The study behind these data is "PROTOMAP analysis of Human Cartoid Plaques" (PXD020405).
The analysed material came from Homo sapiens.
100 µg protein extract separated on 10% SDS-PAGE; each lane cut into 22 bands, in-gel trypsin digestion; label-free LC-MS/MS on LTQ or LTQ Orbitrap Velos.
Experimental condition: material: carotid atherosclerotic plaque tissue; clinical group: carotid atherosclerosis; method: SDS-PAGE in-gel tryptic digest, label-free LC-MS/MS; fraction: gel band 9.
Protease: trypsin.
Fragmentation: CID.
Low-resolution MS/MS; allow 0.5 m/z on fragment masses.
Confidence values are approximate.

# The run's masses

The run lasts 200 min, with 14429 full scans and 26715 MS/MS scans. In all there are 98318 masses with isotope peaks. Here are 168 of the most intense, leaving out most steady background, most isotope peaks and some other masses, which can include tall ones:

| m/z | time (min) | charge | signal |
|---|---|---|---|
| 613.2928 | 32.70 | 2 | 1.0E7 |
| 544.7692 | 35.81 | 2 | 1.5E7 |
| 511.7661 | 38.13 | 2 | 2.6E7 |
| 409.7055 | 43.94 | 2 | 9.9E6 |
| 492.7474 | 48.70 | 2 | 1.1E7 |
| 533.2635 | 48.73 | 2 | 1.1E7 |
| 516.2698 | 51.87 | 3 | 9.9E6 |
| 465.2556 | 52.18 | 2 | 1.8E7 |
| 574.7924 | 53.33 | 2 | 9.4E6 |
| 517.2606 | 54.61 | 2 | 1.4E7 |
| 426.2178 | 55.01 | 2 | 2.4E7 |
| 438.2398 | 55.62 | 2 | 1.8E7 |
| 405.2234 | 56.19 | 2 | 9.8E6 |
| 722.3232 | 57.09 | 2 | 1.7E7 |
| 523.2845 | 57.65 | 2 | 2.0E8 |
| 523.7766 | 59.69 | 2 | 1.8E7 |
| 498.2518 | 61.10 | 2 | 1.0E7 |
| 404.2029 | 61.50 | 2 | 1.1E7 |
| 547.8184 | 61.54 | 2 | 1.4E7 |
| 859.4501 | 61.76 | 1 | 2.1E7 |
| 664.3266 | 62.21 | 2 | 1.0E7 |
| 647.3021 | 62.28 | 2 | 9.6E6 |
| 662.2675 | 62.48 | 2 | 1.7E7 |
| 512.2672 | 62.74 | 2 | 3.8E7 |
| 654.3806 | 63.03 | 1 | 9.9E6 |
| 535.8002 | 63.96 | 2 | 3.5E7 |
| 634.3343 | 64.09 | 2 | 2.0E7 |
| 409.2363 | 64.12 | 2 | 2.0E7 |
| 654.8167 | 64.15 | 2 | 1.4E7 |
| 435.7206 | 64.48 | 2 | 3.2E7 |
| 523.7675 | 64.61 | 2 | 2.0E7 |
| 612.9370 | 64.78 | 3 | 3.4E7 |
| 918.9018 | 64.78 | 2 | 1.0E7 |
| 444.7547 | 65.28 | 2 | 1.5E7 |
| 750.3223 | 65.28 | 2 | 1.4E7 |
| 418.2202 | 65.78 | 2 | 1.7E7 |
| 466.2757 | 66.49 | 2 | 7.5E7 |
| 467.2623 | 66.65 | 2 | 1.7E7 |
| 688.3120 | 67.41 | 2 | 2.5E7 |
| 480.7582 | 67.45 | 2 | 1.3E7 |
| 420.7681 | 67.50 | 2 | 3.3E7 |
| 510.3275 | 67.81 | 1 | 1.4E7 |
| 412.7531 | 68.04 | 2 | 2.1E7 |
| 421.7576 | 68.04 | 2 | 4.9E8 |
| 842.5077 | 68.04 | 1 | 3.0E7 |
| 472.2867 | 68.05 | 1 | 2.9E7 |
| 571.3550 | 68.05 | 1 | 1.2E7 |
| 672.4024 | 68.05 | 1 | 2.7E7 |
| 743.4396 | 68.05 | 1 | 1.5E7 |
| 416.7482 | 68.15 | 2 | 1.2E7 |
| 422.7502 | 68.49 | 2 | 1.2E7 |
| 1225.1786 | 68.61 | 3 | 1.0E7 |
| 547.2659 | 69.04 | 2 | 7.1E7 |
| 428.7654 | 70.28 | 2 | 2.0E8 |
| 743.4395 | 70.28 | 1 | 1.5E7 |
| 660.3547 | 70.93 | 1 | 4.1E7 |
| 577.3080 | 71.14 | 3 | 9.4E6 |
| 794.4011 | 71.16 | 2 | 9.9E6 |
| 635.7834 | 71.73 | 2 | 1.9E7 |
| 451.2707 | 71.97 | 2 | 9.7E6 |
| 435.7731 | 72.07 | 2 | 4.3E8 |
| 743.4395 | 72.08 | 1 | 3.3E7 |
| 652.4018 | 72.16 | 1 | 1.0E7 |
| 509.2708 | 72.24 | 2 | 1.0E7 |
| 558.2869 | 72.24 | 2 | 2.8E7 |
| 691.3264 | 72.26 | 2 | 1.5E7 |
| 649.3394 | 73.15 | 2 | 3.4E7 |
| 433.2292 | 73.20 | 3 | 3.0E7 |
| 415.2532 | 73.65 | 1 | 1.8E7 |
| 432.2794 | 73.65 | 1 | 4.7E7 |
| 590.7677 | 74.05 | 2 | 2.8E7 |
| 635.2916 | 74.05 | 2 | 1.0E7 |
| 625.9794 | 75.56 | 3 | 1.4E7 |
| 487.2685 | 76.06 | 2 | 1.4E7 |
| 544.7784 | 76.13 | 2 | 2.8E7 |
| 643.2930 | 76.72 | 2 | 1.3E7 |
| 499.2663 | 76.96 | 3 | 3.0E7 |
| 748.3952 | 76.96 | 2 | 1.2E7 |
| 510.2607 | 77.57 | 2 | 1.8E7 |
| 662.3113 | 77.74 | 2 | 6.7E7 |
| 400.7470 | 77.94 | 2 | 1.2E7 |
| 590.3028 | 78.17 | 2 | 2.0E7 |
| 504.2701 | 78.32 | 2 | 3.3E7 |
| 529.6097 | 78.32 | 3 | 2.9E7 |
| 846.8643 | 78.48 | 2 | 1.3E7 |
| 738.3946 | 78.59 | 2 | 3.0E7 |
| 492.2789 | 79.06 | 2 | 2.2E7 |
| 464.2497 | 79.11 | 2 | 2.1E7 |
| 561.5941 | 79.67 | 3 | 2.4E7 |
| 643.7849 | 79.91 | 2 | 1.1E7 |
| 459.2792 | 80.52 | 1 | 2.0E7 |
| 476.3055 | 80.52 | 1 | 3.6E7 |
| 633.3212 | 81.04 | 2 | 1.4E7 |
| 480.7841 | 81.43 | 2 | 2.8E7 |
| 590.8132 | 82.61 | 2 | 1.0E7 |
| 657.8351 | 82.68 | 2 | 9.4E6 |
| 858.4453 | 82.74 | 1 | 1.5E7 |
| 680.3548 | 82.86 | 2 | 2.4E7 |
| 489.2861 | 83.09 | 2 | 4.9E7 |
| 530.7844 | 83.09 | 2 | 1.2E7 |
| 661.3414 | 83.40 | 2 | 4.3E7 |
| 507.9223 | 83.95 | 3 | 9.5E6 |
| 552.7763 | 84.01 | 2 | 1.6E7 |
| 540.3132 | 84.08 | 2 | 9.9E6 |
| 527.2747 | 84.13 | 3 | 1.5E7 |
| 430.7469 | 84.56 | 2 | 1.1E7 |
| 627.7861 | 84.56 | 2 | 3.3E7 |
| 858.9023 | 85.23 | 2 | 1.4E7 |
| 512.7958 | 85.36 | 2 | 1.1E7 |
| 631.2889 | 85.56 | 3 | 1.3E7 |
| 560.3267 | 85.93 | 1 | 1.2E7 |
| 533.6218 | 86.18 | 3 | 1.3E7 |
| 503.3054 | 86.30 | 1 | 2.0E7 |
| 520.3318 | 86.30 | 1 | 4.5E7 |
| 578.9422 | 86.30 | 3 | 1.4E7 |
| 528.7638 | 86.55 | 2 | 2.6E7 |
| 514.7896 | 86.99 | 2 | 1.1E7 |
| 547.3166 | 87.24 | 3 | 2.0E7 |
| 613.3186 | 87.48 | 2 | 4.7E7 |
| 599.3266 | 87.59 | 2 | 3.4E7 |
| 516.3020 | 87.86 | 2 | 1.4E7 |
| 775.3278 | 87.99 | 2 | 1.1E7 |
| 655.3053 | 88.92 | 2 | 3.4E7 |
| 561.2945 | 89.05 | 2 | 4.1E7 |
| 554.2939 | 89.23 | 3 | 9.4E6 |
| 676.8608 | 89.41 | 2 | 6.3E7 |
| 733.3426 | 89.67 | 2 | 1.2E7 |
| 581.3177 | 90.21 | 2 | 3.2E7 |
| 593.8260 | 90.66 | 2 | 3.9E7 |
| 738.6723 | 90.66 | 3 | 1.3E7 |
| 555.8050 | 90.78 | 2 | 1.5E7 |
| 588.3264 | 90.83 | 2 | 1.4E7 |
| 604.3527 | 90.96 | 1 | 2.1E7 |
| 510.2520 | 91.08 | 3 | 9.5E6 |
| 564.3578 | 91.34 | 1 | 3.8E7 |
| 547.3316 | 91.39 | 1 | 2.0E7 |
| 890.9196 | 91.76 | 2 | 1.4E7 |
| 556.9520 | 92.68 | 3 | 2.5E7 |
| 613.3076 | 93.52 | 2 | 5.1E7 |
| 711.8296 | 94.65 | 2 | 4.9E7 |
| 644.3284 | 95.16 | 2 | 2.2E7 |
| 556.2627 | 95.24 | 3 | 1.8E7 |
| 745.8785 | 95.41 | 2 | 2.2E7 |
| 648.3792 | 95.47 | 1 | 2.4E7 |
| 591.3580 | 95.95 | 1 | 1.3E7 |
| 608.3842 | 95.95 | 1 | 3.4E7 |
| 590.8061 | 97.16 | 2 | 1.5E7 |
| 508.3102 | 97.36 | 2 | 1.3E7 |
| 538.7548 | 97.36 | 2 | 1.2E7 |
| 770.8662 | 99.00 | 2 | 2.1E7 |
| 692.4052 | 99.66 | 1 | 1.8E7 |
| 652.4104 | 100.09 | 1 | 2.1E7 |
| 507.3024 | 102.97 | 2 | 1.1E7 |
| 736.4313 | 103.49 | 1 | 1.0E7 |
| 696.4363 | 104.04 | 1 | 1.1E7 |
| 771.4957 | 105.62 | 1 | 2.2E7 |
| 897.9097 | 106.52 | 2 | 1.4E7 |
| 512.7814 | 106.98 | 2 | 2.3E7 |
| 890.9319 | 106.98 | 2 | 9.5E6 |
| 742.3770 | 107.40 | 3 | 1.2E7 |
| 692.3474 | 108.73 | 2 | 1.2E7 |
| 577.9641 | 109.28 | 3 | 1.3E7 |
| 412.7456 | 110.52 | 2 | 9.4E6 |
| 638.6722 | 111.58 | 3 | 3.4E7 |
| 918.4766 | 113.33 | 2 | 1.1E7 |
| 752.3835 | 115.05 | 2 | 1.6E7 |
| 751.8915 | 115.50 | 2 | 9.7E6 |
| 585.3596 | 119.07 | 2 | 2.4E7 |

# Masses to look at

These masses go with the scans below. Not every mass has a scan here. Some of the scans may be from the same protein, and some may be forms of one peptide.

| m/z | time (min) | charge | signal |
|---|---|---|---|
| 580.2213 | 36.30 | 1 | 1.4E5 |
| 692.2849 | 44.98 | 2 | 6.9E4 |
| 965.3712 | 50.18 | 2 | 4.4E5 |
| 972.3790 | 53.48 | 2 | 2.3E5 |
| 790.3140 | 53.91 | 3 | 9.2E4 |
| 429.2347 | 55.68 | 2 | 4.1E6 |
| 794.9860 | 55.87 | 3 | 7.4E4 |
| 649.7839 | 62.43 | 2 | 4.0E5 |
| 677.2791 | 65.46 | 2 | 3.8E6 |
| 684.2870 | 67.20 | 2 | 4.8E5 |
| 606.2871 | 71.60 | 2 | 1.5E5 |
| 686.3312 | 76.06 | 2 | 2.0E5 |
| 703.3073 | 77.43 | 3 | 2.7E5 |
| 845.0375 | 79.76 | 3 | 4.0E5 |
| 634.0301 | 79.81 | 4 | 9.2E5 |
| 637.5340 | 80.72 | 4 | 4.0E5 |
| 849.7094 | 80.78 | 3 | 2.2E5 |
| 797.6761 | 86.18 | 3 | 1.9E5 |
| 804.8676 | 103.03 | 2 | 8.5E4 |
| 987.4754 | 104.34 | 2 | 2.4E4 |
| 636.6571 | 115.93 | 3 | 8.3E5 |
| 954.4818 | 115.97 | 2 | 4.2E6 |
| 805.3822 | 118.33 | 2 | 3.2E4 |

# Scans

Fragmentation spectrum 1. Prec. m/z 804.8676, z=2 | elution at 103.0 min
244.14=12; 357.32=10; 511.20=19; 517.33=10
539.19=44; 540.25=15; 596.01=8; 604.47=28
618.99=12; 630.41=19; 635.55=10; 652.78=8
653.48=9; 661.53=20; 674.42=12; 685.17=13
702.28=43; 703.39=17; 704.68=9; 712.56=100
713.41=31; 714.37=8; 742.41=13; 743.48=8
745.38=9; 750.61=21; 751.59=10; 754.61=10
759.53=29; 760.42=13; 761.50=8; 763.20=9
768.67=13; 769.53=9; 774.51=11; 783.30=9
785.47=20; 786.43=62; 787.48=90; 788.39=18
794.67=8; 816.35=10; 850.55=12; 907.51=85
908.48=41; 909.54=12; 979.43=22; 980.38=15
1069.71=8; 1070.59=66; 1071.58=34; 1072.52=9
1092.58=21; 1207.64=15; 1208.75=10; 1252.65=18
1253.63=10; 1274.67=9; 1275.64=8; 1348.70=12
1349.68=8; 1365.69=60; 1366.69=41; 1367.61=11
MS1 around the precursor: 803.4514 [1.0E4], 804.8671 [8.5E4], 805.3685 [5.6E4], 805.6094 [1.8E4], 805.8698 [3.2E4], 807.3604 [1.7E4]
Ion assignments:
y2: 244.14
y3: 357.32
y4: 517.33
y5: 630.41
y7: 850.55
y8: 907.51
y9: 1070.59
y10: 1207.64
y10++: 604.47
y11++: 661.53
b4: 539.19
b5: 702.28
b7: 816.35
b8: 979.43
b9: 1092.58
b10: 1252.65
b11: 1365.69
y10-NH3++: 596.01
b6-NH3: 742.41
a4: 511.20
b4 M+1: 540.25
b5 M+1: 703.39
y8 M+1: 908.48
b8 M+1: 980.38
y9 M+1: 1071.58
y10 M+1: 1208.75
b10 M+1: 1253.63
b11 M+1: 1366.69
Possible sequences:
#1 [+27.9949]-C[+57.0215]VNHYGGYLC[+57.0215]LPK - favoured, 80%

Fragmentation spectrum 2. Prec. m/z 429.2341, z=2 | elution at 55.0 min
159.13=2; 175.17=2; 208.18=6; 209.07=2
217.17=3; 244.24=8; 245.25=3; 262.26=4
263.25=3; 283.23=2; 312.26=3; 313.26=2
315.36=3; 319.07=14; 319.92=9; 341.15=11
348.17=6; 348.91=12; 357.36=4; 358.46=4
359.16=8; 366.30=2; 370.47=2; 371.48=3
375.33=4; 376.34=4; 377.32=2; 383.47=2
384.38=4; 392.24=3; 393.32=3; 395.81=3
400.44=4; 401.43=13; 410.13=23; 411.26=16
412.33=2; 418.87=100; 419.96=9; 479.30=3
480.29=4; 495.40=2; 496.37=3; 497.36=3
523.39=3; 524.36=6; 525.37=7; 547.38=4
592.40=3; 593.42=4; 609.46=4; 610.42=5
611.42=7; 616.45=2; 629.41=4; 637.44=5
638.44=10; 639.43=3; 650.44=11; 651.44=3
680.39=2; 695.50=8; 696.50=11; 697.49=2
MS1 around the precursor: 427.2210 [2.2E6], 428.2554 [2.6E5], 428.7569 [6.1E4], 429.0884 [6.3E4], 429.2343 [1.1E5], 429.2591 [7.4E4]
Ion assignments:
y4: 480.29
y5: 611.42
b2: 244.24
b3: 375.33
b5: 637.44
p-H2O++: 418.87
Possible sequences:
#1 SRMYVAK picked at isotope +3 - probable, 85%

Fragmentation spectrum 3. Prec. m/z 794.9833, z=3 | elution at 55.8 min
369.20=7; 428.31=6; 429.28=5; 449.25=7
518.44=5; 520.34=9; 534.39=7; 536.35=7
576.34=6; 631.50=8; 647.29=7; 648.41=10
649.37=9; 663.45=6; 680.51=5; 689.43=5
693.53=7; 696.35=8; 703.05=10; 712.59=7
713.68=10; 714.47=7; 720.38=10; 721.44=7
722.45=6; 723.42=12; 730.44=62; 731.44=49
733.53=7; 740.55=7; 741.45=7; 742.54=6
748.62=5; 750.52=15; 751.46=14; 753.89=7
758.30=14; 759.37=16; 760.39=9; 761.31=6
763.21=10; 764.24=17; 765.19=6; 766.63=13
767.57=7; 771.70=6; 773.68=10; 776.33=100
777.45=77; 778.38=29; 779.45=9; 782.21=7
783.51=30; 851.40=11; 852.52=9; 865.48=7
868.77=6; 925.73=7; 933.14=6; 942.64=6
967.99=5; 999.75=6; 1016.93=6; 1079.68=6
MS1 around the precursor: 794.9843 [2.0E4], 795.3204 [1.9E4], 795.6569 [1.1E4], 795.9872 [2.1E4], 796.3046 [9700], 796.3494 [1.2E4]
Ion assignments:
y3: 449.25
y4: 520.34
y6: 764.24
y7: 851.40
y10++: 576.34
y11++: 663.45
b12++: 703.05
b17++: 967.99
y6 M+1: 765.19
Possible sequences:
#1 RLLC[+57.0215]NGDNDC[+71.0371]GDQSDEANC[+57.0215]R - favoured, 80%

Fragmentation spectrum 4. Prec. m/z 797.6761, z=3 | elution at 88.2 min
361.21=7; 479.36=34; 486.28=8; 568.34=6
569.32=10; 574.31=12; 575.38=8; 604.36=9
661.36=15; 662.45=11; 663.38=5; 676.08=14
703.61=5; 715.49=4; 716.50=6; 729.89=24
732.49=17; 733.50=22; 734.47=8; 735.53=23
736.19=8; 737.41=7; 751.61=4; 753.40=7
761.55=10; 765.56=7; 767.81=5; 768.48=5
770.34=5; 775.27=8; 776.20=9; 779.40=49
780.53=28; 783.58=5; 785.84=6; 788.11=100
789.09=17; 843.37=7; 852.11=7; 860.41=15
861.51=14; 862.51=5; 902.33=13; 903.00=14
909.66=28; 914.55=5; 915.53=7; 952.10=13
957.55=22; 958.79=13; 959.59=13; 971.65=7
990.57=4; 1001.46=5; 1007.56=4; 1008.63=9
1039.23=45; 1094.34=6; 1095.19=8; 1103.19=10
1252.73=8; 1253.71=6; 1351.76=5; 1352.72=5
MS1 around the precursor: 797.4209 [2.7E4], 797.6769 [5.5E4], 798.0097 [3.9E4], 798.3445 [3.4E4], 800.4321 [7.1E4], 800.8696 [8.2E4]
Ion assignments: -
Possible sequences: not identified

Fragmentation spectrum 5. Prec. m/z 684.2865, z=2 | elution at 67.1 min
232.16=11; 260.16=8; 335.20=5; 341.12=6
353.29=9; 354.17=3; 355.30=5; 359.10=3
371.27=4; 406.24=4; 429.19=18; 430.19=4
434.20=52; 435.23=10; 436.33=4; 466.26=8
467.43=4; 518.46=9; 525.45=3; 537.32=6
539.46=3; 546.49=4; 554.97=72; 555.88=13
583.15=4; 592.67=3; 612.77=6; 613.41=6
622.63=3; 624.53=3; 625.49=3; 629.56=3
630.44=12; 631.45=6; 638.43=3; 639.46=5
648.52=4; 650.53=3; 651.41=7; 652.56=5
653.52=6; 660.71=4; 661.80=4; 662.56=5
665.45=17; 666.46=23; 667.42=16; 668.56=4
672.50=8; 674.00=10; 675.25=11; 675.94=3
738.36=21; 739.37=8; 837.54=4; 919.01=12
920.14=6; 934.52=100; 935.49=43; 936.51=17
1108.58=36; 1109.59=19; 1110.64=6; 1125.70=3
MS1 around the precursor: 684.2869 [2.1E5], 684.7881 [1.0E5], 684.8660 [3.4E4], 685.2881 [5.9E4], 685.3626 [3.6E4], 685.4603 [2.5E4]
Ion assignments:
y2: 335.20
y3: 466.26
y4: 537.32
y5: 651.41
y6: 738.36
y7: 837.54
y8: 934.52
y9: 1108.58
y9++: 554.97
b2: 260.16
b3: 434.20
b5: 630.44
a2: 232.16
a3: 406.24
p-H2O++: 675.25
b3 M+1: 435.23
b5 M+1: 631.45
y6 M+1: 739.37
y8 M+1: 935.49
y9 M+1: 1109.59
Possible sequences:
#1 C[+57.0215]VC[+71.0371]PVSNAMC[+57.0215]R - probable, 90%

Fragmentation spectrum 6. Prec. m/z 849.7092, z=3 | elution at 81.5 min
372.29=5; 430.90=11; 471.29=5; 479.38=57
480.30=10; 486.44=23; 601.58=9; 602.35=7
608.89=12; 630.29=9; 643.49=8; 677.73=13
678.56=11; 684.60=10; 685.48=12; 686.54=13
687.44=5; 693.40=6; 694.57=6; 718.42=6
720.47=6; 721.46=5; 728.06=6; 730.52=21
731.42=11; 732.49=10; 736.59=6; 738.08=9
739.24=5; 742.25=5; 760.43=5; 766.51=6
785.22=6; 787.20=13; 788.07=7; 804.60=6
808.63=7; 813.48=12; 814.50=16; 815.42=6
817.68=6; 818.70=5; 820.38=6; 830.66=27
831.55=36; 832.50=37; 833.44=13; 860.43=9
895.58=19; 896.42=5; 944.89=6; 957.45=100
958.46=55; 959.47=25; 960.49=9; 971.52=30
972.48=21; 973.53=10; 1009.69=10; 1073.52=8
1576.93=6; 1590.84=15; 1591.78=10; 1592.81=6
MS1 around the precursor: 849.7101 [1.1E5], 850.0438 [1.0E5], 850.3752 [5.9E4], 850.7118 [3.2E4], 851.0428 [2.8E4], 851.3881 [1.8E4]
Ion assignments: -
Possible sequences: unknown

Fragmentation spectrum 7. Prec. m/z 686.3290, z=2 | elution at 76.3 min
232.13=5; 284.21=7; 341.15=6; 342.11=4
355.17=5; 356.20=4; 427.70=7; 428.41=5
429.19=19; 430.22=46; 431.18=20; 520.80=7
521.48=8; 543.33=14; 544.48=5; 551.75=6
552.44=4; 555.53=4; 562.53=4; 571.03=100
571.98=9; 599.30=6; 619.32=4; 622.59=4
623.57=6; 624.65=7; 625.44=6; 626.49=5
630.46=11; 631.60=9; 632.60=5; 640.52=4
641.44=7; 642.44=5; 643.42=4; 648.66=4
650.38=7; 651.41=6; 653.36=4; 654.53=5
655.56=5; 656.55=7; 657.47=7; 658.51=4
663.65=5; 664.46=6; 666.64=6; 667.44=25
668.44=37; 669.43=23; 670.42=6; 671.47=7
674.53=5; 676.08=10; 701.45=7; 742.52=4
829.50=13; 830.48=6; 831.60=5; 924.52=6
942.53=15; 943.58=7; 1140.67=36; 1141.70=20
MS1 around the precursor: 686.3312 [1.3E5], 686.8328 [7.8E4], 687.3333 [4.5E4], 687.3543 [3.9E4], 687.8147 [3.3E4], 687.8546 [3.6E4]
Ion assignments: -
Possible sequences: not identified

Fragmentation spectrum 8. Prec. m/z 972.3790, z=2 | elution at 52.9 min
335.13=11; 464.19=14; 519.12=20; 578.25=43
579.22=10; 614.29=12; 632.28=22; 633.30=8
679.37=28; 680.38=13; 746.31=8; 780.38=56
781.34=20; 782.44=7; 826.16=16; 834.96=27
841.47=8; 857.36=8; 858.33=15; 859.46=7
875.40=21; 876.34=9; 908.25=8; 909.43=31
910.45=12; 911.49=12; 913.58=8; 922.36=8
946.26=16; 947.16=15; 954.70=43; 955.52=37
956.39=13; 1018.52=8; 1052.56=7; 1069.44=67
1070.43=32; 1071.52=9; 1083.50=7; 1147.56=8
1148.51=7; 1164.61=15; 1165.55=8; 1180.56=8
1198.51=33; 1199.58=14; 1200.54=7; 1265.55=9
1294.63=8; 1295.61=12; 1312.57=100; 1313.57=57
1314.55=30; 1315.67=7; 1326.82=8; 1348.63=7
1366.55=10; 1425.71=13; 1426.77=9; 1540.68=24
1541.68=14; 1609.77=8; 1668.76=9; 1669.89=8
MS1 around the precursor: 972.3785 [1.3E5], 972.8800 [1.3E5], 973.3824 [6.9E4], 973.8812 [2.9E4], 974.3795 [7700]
Ion assignments:
y2: 335.13
y3: 464.19
y4: 578.25
y5: 679.37
y6: 780.38
y7: 909.43
y8: 1069.44
y9: 1198.51
y10: 1312.57
y11: 1425.71
y12: 1540.68
y13: 1668.76
y13++: 834.96
b4: 519.12
b5: 632.28
b6: 746.31
b7: 875.40
b9: 1164.61
b10: 1265.55
b11: 1366.55
b13: 1609.77
y8-NH3: 1052.56
y9-H2O: 1180.56
b5-H2O: 614.29
b7-H2O: 857.36
b7-NH3: 858.33
b11-H2O: 1348.63
y4 M+1: 579.22
b5 M+1: 633.30
y5 M+1: 680.38
y6 M+1: 781.34
b7-NH3 M+1: 859.46
b7 M+1: 876.34
y7 M+1: 910.45
y8 M+1: 1070.43
b9 M+1: 1165.55
y9 M+1: 1199.58
y10 M+1: 1313.57
y11 M+1: 1426.77
y12 M+1: 1541.68
y13 M+1: 1669.89
Possible sequences:
#1 TC[+71.0371]QDINEC[+57.0215]ETTNEC[+57.0215]R - favoured, 75%

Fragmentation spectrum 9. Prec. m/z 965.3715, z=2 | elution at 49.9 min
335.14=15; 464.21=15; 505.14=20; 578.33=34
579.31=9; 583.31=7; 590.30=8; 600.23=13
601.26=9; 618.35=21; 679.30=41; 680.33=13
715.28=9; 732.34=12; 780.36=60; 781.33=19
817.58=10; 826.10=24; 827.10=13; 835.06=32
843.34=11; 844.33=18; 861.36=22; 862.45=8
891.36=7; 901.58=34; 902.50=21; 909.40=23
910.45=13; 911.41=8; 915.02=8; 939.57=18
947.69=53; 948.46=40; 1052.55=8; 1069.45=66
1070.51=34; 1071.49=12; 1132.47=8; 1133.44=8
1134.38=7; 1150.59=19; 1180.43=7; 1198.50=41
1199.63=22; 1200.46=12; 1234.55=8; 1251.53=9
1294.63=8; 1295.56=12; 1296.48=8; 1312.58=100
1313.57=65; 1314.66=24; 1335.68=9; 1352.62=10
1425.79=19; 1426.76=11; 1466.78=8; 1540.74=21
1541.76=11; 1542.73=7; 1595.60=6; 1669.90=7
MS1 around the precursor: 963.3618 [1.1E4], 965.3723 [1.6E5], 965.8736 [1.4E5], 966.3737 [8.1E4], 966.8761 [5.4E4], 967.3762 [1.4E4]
Ion assignments:
y2: 335.14
y3: 464.21
y4: 578.33
y5: 679.30
y6: 780.36
y7: 909.40
y8: 1069.45
y9: 1198.50
y10: 1312.58
y11: 1425.79
y12: 1540.74
y13++: 835.06
y14++: 915.02
b4: 505.14
b5: 618.35
b6: 732.34
b7: 861.36
b9: 1150.59
b10: 1251.53
b11: 1352.62
b12: 1466.78
b13: 1595.60
y7-H2O: 891.36
y8-NH3: 1052.55
y9-H2O: 1180.43
y10-H2O: 1294.63
y10-NH3: 1295.56
y13-H2O++: 826.10
b6-NH3: 715.28
b7-H2O: 843.34
b7-NH3: 844.33
b9-H2O: 1132.47
b10-NH3: 1234.55
a5: 590.30
y4 M+1: 579.31
y5 M+1: 680.33
y6 M+1: 781.33
b7 M+1: 862.45
y7 M+1: 910.45
y8 M+1: 1070.51
y9 M+1: 1199.63
y10-NH3 M+1: 1296.48
y10 M+1: 1313.57
y11 M+1: 1426.76
y12 M+1: 1541.76
Possible sequences:
#1 TC[+57.0215]QDINEC[+57.0215]ETTNEC[+57.0215]R - secure, 99%

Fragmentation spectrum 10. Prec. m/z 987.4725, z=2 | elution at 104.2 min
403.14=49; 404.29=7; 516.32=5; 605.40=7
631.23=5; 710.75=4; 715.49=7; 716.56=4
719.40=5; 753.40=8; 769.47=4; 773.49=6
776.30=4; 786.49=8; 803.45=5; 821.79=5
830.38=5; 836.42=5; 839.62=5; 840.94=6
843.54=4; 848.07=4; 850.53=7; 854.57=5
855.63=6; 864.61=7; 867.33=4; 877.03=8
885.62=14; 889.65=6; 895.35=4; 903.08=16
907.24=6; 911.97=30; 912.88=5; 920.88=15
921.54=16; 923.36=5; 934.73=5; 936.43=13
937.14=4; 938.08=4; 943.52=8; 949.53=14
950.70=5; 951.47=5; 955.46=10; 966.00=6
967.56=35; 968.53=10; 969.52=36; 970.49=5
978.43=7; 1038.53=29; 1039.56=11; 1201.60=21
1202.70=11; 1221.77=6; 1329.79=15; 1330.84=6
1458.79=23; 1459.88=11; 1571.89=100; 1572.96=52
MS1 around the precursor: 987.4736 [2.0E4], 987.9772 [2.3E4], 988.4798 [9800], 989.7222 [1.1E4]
Ion assignments:
y4: 403.14
y5: 516.32
y7: 773.49
y8: 936.43
y11: 1221.77
b8: 753.40
b9: 854.57
b10: 967.56
b11: 1038.53
b12: 1201.60
b13: 1329.79
b14: 1458.79
b15: 1571.89
b15++: 786.49
b17++: 885.62
b9-H2O: 836.42
b10-H2O: 949.53
y4 M+1: 404.29
b10-H2O M+1: 950.70
b10 M+1: 968.53
b11 M+1: 1039.56
b12 M+1: 1202.70
b13 M+1: 1330.84
b14 M+1: 1459.88
Possible sequences:
#1 GGASEHITTLAYQELPTAD - secure, 99%

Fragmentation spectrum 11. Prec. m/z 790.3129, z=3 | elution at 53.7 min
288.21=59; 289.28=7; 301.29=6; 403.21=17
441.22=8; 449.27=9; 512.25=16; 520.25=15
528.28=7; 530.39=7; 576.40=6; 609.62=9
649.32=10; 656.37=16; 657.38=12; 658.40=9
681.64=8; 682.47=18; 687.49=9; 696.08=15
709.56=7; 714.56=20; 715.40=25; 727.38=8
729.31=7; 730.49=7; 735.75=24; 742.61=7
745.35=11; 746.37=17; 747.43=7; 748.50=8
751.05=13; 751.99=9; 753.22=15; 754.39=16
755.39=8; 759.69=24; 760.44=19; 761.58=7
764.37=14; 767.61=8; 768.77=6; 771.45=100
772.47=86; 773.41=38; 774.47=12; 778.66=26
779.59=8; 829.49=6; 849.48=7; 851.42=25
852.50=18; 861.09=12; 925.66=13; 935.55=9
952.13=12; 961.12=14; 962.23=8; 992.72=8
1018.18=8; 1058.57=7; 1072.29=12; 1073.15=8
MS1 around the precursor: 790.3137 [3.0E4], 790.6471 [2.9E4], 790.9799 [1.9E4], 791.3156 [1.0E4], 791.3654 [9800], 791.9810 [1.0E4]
Ion assignments:
y3: 449.27
y4: 520.25
y5: 649.32
y6: 764.37
y7: 851.42
y10++: 576.40
y11++: 656.37
b6: 714.56
b7: 829.49
b9: 1058.57
b12++: 696.08
b15++: 861.09
b16++: 925.66
b17++: 961.12
b18++: 1018.18
y6-H2O: 746.37
b13-H2O++: 751.05
b17-H2O++: 952.13
Possible sequences:
#1 RLLC[+57.0215]NGDNDC[+57.0215]GDQSDEANC[+57.0215]R - secure, 99%

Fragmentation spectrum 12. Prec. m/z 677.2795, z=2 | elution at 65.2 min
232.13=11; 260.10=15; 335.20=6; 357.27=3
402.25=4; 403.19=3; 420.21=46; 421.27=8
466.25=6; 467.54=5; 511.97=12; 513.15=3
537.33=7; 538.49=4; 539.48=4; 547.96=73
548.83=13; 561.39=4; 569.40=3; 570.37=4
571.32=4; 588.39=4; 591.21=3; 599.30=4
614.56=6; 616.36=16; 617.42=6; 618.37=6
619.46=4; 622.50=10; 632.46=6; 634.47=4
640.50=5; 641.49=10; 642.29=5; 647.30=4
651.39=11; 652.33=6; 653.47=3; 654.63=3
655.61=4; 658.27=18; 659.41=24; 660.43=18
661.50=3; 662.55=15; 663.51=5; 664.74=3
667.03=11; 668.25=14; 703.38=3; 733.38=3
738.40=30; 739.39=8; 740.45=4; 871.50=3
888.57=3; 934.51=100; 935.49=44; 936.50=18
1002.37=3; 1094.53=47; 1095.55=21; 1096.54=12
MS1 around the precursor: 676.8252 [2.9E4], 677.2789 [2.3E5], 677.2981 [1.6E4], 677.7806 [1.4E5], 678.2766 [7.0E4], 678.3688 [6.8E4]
Against scan 5, the neutral mass is about 14.01 Da lighter. Shared peaks include that scan's b2, y2, y3, y4, y5, y6 and y8. Moved by the same mass, divided by the ion's charge: scan 5's b3 to 420.21, b5 to 616.36, y9 to 1094.53, y9++ to 547.96.
Ion assignments:
y2: 335.20
y3: 466.25
y4: 537.33
y5: 651.39
y6: 738.40
y8: 934.51
y9: 1094.53
y9++: 547.96
b2: 260.10
b3: 420.21
b5: 616.36
b6: 703.38
b8: 888.57
b3-H2O: 402.25
b8-NH3: 871.50
b9-NH3: 1002.37
a2: 232.13
p-H2O++: 668.25
b3 M+1: 421.27
b5 M+1: 617.42
y6 M+1: 739.39
y8 M+1: 935.49
y9 M+1: 1095.55
Possible sequences:
#1 C[+57.0215]VC[+57.0215]PVSNAMC[+57.0215]R - secure, 99%

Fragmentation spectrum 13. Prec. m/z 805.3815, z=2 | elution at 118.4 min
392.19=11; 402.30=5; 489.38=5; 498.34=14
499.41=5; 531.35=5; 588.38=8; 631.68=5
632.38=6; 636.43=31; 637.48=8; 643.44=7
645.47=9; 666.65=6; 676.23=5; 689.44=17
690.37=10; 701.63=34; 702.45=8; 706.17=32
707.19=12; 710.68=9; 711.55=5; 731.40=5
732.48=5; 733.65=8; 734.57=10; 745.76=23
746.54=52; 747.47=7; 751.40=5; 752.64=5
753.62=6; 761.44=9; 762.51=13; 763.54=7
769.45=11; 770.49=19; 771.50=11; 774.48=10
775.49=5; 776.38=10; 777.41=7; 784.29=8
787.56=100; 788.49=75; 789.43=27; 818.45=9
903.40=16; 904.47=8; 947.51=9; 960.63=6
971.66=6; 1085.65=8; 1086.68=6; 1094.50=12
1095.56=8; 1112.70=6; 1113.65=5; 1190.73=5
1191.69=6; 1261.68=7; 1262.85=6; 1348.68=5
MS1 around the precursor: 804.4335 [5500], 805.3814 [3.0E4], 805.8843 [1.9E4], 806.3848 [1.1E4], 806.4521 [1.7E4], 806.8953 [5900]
Ion assignments:
y11: 1112.70
b5: 498.34
b6: 645.47
b7: 774.48
b8: 903.40
b9: 960.63
b11: 1190.73
b12: 1261.68
b13: 1348.68
y5-H2O: 402.30
y6-H2O: 531.35
y7-H2O: 632.38
y8-H2O: 689.44
y9-H2O: 818.45
y10-H2O: 947.51
y11-H2O: 1094.50
a7: 746.54
b5 M+1: 499.41
y8-H2O M+1: 690.37
b7 M+1: 775.49
b8 M+1: 904.47
y11-H2O M+1: 1095.56
y11 M+1: 1113.65
b12 M+1: 1262.85
Possible sequences:
#1 AVLDVFEEGTEASAAT - probable, 90%

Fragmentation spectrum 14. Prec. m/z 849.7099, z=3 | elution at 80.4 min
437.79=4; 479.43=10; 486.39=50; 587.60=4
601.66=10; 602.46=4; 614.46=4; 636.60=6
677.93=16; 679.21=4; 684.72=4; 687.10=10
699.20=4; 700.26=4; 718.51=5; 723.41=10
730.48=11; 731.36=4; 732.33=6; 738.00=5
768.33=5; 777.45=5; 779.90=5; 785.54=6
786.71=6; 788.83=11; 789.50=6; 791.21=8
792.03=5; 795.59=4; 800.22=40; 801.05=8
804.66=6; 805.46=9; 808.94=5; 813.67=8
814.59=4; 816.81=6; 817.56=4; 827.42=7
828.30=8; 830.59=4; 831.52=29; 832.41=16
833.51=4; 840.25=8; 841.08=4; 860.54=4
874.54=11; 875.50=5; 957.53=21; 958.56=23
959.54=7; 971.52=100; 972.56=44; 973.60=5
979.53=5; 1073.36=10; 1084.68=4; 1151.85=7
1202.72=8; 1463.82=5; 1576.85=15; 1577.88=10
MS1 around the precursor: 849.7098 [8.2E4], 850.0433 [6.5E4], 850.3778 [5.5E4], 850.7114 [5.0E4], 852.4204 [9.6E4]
Ion assignments:
y4: 614.46
y5: 777.45
y6: 874.54
y6++: 437.79
y7: 971.52
y7++: 486.39
y8: 1084.68
y11++: 738.00
y12++: 795.59
b6: 730.48
b8: 958.56
b9: 1073.36
b10: 1202.72
b10++: 601.66
b12: 1463.82
b12++: 732.33
b13: 1576.85
b13++: 788.83
b7-H2O: 827.42
b12-H2O++: 723.41
b14-H2O++ or b7-NH3: 828.30
b6 M+1: 731.36
y6 M+1: 875.50
b8 M+1: 959.54
y7 M+1: 972.56
b13 M+1: 1577.88
Possible sequences:
#1 RGEQC[+57.0215]VDIDEC[+57.0215]TIPPYC[+71.0371]HQR - outside chance, 35%

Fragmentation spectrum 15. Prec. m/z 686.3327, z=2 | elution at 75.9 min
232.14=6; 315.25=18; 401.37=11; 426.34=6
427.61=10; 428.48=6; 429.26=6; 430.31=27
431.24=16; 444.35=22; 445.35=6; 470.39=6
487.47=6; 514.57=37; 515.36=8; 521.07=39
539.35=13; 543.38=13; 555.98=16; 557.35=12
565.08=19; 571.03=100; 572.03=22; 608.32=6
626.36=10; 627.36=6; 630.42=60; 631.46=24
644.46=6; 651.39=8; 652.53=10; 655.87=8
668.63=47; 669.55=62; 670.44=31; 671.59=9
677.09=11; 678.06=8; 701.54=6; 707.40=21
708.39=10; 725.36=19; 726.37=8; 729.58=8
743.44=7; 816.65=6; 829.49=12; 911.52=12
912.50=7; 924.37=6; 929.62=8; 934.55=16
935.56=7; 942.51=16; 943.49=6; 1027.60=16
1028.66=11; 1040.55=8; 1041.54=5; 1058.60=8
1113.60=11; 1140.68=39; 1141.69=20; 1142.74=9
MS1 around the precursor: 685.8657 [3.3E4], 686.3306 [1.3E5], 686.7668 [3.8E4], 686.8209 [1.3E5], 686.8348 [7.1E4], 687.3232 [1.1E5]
Ion assignments: -
Possible sequences: unassigned

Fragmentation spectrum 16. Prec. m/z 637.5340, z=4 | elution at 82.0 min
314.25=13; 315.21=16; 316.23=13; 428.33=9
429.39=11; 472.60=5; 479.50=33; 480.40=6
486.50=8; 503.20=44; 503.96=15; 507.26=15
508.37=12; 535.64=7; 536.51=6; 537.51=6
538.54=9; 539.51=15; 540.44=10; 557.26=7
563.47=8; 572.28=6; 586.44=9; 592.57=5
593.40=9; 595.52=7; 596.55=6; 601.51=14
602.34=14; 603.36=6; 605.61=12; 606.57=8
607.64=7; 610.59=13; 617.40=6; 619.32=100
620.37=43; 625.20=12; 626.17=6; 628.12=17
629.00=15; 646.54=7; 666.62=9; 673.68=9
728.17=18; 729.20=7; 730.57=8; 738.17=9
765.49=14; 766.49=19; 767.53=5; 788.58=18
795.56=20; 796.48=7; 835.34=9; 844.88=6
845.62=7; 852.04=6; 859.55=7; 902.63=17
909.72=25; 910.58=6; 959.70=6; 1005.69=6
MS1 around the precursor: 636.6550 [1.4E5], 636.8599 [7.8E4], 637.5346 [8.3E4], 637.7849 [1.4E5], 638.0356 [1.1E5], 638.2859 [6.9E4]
Ion assignments: -
Possible sequences: none found

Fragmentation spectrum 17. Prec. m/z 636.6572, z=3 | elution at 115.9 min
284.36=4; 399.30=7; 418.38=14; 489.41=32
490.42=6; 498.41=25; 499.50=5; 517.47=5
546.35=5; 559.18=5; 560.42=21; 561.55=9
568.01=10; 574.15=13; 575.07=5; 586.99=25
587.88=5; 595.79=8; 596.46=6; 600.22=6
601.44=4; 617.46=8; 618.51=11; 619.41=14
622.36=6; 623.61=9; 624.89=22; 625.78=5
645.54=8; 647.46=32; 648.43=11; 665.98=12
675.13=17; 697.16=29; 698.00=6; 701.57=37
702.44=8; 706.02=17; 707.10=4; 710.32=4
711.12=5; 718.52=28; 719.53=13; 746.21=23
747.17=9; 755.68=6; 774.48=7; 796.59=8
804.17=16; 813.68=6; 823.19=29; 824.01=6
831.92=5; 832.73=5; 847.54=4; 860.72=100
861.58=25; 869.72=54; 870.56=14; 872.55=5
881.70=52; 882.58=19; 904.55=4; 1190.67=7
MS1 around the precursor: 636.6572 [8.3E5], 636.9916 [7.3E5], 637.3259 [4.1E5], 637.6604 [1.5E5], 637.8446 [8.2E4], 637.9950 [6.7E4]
Relative to scan 13, this peptide measures about 298.20 Da heavier. Recurring here: scan 13's b5, b6, b7 and b11.
Ion assignments:
y4: 418.38
y5: 489.41
y6: 560.42
y7: 647.46
y8: 718.52
y9: 847.54
y12++: 568.01
y14++: 706.02
y15++: 755.68
y17++: 869.72
b3: 284.36
b4: 399.30
b5: 498.41
b6: 645.54
b7: 774.48
b11: 1190.67
b11++: 595.79
b13++: 675.13
b15++: 746.21
b16++: 796.59
b17++: 831.92
b18++: 881.70
y13-H2O++: 623.61
y14-H2O++: 697.16
y16-H2O++: 804.17
y17-H2O++: 860.72
b11-H2O++: 586.99
b12-H2O++: 622.36
b13-H2O++: 665.98
b14-H2O++: 701.57
b17-H2O++: 823.19
b18-H2O++: 872.55
a6: 617.46
y5 M+1: 490.42
b5 M+1: 499.50
y6 M+1: 561.55
y7 M+1: 648.43
y8 M+1: 719.53
Possible sequences:
#1 AVLDVFEEGTEASAATAVK - secure, 99%

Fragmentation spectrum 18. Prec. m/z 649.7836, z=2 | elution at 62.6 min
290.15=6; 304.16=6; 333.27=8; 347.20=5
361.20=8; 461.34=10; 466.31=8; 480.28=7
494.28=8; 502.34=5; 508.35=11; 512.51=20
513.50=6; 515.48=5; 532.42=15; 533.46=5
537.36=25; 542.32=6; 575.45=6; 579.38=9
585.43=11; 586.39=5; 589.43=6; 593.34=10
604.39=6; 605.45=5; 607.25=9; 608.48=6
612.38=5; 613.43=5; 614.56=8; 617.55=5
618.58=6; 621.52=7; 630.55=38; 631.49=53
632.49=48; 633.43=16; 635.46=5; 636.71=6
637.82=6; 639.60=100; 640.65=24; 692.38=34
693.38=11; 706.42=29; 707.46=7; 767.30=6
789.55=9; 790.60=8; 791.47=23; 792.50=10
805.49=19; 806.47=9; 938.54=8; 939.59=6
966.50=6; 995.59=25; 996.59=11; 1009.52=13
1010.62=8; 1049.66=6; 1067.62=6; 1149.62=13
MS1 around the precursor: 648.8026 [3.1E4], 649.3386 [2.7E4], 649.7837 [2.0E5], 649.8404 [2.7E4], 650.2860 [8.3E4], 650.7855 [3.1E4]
Ion assignments:
y4: 461.34
y5: 532.42
y6: 692.38
y7: 791.47
y8: 938.54
y9: 995.59
b2: 304.16
b3: 361.20
b4: 508.35
b5: 607.25
b6: 767.30
b8: 966.50
b9: 1067.62
b5-H2O: 589.43
a4: 480.28
a5: 579.38
y5 M+1: 533.46
y6 M+1: 693.38
y7 M+1: 792.50
y8 M+1: 939.59
y9 M+1: 996.59
Possible sequences:
#1 C[+57.0215]E[+14.0157]GFVC[+57.0215]AQTGR - probable, 85%

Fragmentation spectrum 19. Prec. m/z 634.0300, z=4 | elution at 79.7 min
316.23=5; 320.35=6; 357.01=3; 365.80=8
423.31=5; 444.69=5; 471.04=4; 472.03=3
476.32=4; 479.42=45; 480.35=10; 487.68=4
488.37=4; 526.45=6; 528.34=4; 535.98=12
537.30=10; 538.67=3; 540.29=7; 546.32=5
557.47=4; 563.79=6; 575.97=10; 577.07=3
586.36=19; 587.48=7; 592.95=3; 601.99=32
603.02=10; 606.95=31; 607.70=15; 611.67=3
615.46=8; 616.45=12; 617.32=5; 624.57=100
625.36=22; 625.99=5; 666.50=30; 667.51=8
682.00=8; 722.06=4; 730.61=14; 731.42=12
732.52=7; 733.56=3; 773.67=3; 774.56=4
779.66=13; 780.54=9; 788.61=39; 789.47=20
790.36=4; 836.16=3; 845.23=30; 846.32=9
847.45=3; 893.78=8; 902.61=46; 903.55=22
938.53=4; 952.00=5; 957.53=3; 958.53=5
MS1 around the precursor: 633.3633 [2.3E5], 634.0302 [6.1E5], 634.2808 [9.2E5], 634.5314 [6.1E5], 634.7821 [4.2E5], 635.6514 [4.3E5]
Ion assignments:
y7: 957.53
y7++: 479.42
y8++: 535.98
y9++: 586.36
y10++: 666.50
y12++: 788.61
y14++: 902.61
y15++: 952.00
b6++: 365.80
b9++: 537.30
b10++: 601.99
b7 or y13++: 845.23
Possible sequences:
#1 RGEQC[+57.0215]VDIDEC[+57.0215]TIPPYC[+57.0215]HQR - secure, 99%

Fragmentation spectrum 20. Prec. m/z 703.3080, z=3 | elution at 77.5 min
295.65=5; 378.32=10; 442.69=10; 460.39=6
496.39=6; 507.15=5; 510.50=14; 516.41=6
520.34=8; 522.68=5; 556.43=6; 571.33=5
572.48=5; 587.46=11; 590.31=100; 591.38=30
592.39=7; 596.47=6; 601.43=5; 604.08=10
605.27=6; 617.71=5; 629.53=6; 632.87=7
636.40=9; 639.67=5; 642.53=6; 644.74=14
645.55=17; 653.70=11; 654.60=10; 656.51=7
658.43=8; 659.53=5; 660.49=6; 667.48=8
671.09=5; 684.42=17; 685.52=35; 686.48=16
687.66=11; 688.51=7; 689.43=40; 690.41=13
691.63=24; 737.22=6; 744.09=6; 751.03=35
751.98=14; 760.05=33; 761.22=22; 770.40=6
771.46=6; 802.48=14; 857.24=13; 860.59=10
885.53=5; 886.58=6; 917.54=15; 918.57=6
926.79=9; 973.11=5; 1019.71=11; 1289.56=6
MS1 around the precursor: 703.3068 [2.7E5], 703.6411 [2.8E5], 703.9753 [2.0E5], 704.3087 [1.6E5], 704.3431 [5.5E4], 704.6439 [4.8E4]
Ion assignments:
y3: 378.32
y5: 590.31
y6: 689.43
y7: 802.48
y8: 917.54
y10++: 604.08
y15++: 926.79
b8++: 516.41
b9++: 596.47
b10++: 653.70
b12++: 760.05
b6-NH3: 770.40
b7-NH3: 885.53
b9-H2O++: 587.46
b10-NH3: 1289.56
b10-H2O++: 644.74
b12-H2O++: 751.03
b14-H2O++: 857.24
y5 M+1: 591.38
y6 M+1: 690.41
y8 M+1: 918.57
Possible sequences:
#1 QQC[+57.0215]KD[+14.0157]IDEC[+57.0215]DIVPDAC[+57.0215]K - uncertain, 40%
#2 QQC[+57.0215]KDID[+14.0157]EC[+57.0215]DIVPDAC[+57.0215]K - outside chance, 25%
#3 QQC[+57.0215]K[+14.0157]DIDEC[+57.0215]DIVPDAC[+57.0215]K - outside chance, 15%
#4 QQC[+57.0215]KDIDE[+14.0157]C[+57.0215]DIVPDAC[+57.0215]K - outside chance, 10%

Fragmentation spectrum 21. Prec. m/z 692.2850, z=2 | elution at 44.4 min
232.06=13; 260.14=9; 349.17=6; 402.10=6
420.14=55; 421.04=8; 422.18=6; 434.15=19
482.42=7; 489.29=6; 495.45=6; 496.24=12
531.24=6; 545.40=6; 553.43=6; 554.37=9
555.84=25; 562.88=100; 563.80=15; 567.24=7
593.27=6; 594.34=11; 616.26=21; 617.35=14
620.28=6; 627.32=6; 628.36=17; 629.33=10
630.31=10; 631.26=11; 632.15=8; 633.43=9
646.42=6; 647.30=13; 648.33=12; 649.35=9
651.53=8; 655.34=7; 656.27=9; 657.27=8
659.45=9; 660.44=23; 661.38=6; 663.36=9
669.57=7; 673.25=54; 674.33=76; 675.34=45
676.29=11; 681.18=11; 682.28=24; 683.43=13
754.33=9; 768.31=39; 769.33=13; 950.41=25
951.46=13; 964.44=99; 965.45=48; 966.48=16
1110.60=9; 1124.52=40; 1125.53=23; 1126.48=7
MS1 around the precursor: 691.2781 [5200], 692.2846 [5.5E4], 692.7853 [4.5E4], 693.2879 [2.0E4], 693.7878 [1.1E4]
Relative to scan 12, the neutral mass is about 30.01 Da heavier. Recurring here: that scan's b2, b3 and b5. Moved by the same mass: scan 12's y3 to 496.24, y4 to 567.24, y5 to 681.18, y6 to 768.31, y8 to 964.44.
Ion assignments:
y2: 349.17
y3: 496.24
y4: 567.24
y5: 681.18
y6: 768.31
y7++: 434.15
y8: 964.44
y9: 1124.52
y9++: 562.88
b2: 260.14
b3: 420.14
b5: 616.26
b3-H2O: 402.10
a2: 232.06
a4: 489.29
b3 M+1: 421.04
y6 M+1: 769.33
y8 M+1: 965.45
y9 M+1: 1125.53
Possible sequences:
#1 C[+57.0215]VC[+57.0215]PVSNAM[+15.9949]C[+57.0215]R[+14.0157] - probable, 90%

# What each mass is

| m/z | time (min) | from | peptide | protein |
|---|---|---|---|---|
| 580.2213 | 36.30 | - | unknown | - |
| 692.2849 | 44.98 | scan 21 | C[+57.0215]VC[+57.0215]PVSNAM[+15.9949]C[+57.0215]R[+14.0157] | EFEMP1 |
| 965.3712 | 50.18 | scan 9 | TC[+57.0215]QDINEC[+57.0215]ETTNEC[+57.0215]R | EFEMP1 |
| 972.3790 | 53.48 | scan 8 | TC[+71.0371]QDINEC[+57.0215]ETTNEC[+57.0215]R (uncertain) | EFEMP1, if the peptide is right |
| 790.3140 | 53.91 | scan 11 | RLLC[+57.0215]NGDNDC[+57.0215]GDQSDEANC[+57.0215]R | C8B |
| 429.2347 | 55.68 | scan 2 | SRMYVAK picked at isotope +3 | THBS2 |
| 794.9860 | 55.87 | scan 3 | RLLC[+57.0215]NGDNDC[+71.0371]GDQSDEANC[+57.0215]R (uncertain) | C8B, if the peptide is right |
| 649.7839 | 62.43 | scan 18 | C[+57.0215]E[+14.0157]GFVC[+57.0215]AQTGR | C8B |
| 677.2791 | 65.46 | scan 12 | C[+57.0215]VC[+57.0215]PVSNAMC[+57.0215]R | EFEMP1 |
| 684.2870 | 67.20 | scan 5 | C[+57.0215]VC[+71.0371]PVSNAMC[+57.0215]R | EFEMP1 |
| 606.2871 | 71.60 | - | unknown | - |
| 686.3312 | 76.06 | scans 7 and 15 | unknown | - |
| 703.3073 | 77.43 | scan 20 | QQC[+57.0215]KD[+14.0157]IDEC[+57.0215]DIVPDAC[+57.0215]K (site uncertain) | EFEMP1 |
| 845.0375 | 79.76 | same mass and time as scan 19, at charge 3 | RGEQC[+57.0215]VDIDEC[+57.0215]TIPPYC[+57.0215]HQR | EFEMP1 |
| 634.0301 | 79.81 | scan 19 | RGEQC[+57.0215]VDIDEC[+57.0215]TIPPYC[+57.0215]HQR | EFEMP1 |
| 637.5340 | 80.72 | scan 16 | unknown | - |
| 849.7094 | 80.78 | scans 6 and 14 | RGEQC[+57.0215]VDIDEC[+57.0215]TIPPYC[+71.0371]HQR (only a guess) | EFEMP1, if the peptide is right |
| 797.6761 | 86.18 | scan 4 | unknown | - |
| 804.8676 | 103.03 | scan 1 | [+27.9949]-C[+57.0215]VNHYGGYLC[+57.0215]LPK (uncertain) | EFEMP1, if the peptide is right |
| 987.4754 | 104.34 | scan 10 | GGASEHITTLAYQELPTAD | C8B |
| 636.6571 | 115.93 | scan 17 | AVLDVFEEGTEASAATAVK | SERPINA3 |
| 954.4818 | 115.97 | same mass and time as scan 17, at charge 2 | AVLDVFEEGTEASAATAVK | SERPINA3 |
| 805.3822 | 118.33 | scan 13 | AVLDVFEEGTEASAAT | SERPINA3 |

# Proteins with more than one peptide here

- Scans 5, 9, 12, 19, 20 and 21: 4 peptides of EGF-containing fibulin-like extracellular matrix protein 1 (EFEMP1, Q12805). These scans cover residues 40-56, 208-227, 331-345 and 377-387 of its 493 residues. Scans 1, 8 and 14 may belong here too.
- Scans 10, 11 and 18: 3 peptides of Complement component C8 beta chain (C8B, P07358). These scans cover residues 122-132, 137-156 and 429-447 of its 591 residues. Scan 3 may belong here too.
- Scans 13 and 17: 2 peptides of Alpha-1-antichymotrypsin (SERPINA3, P01011). These scans cover residues 361-379 of its 423 residues.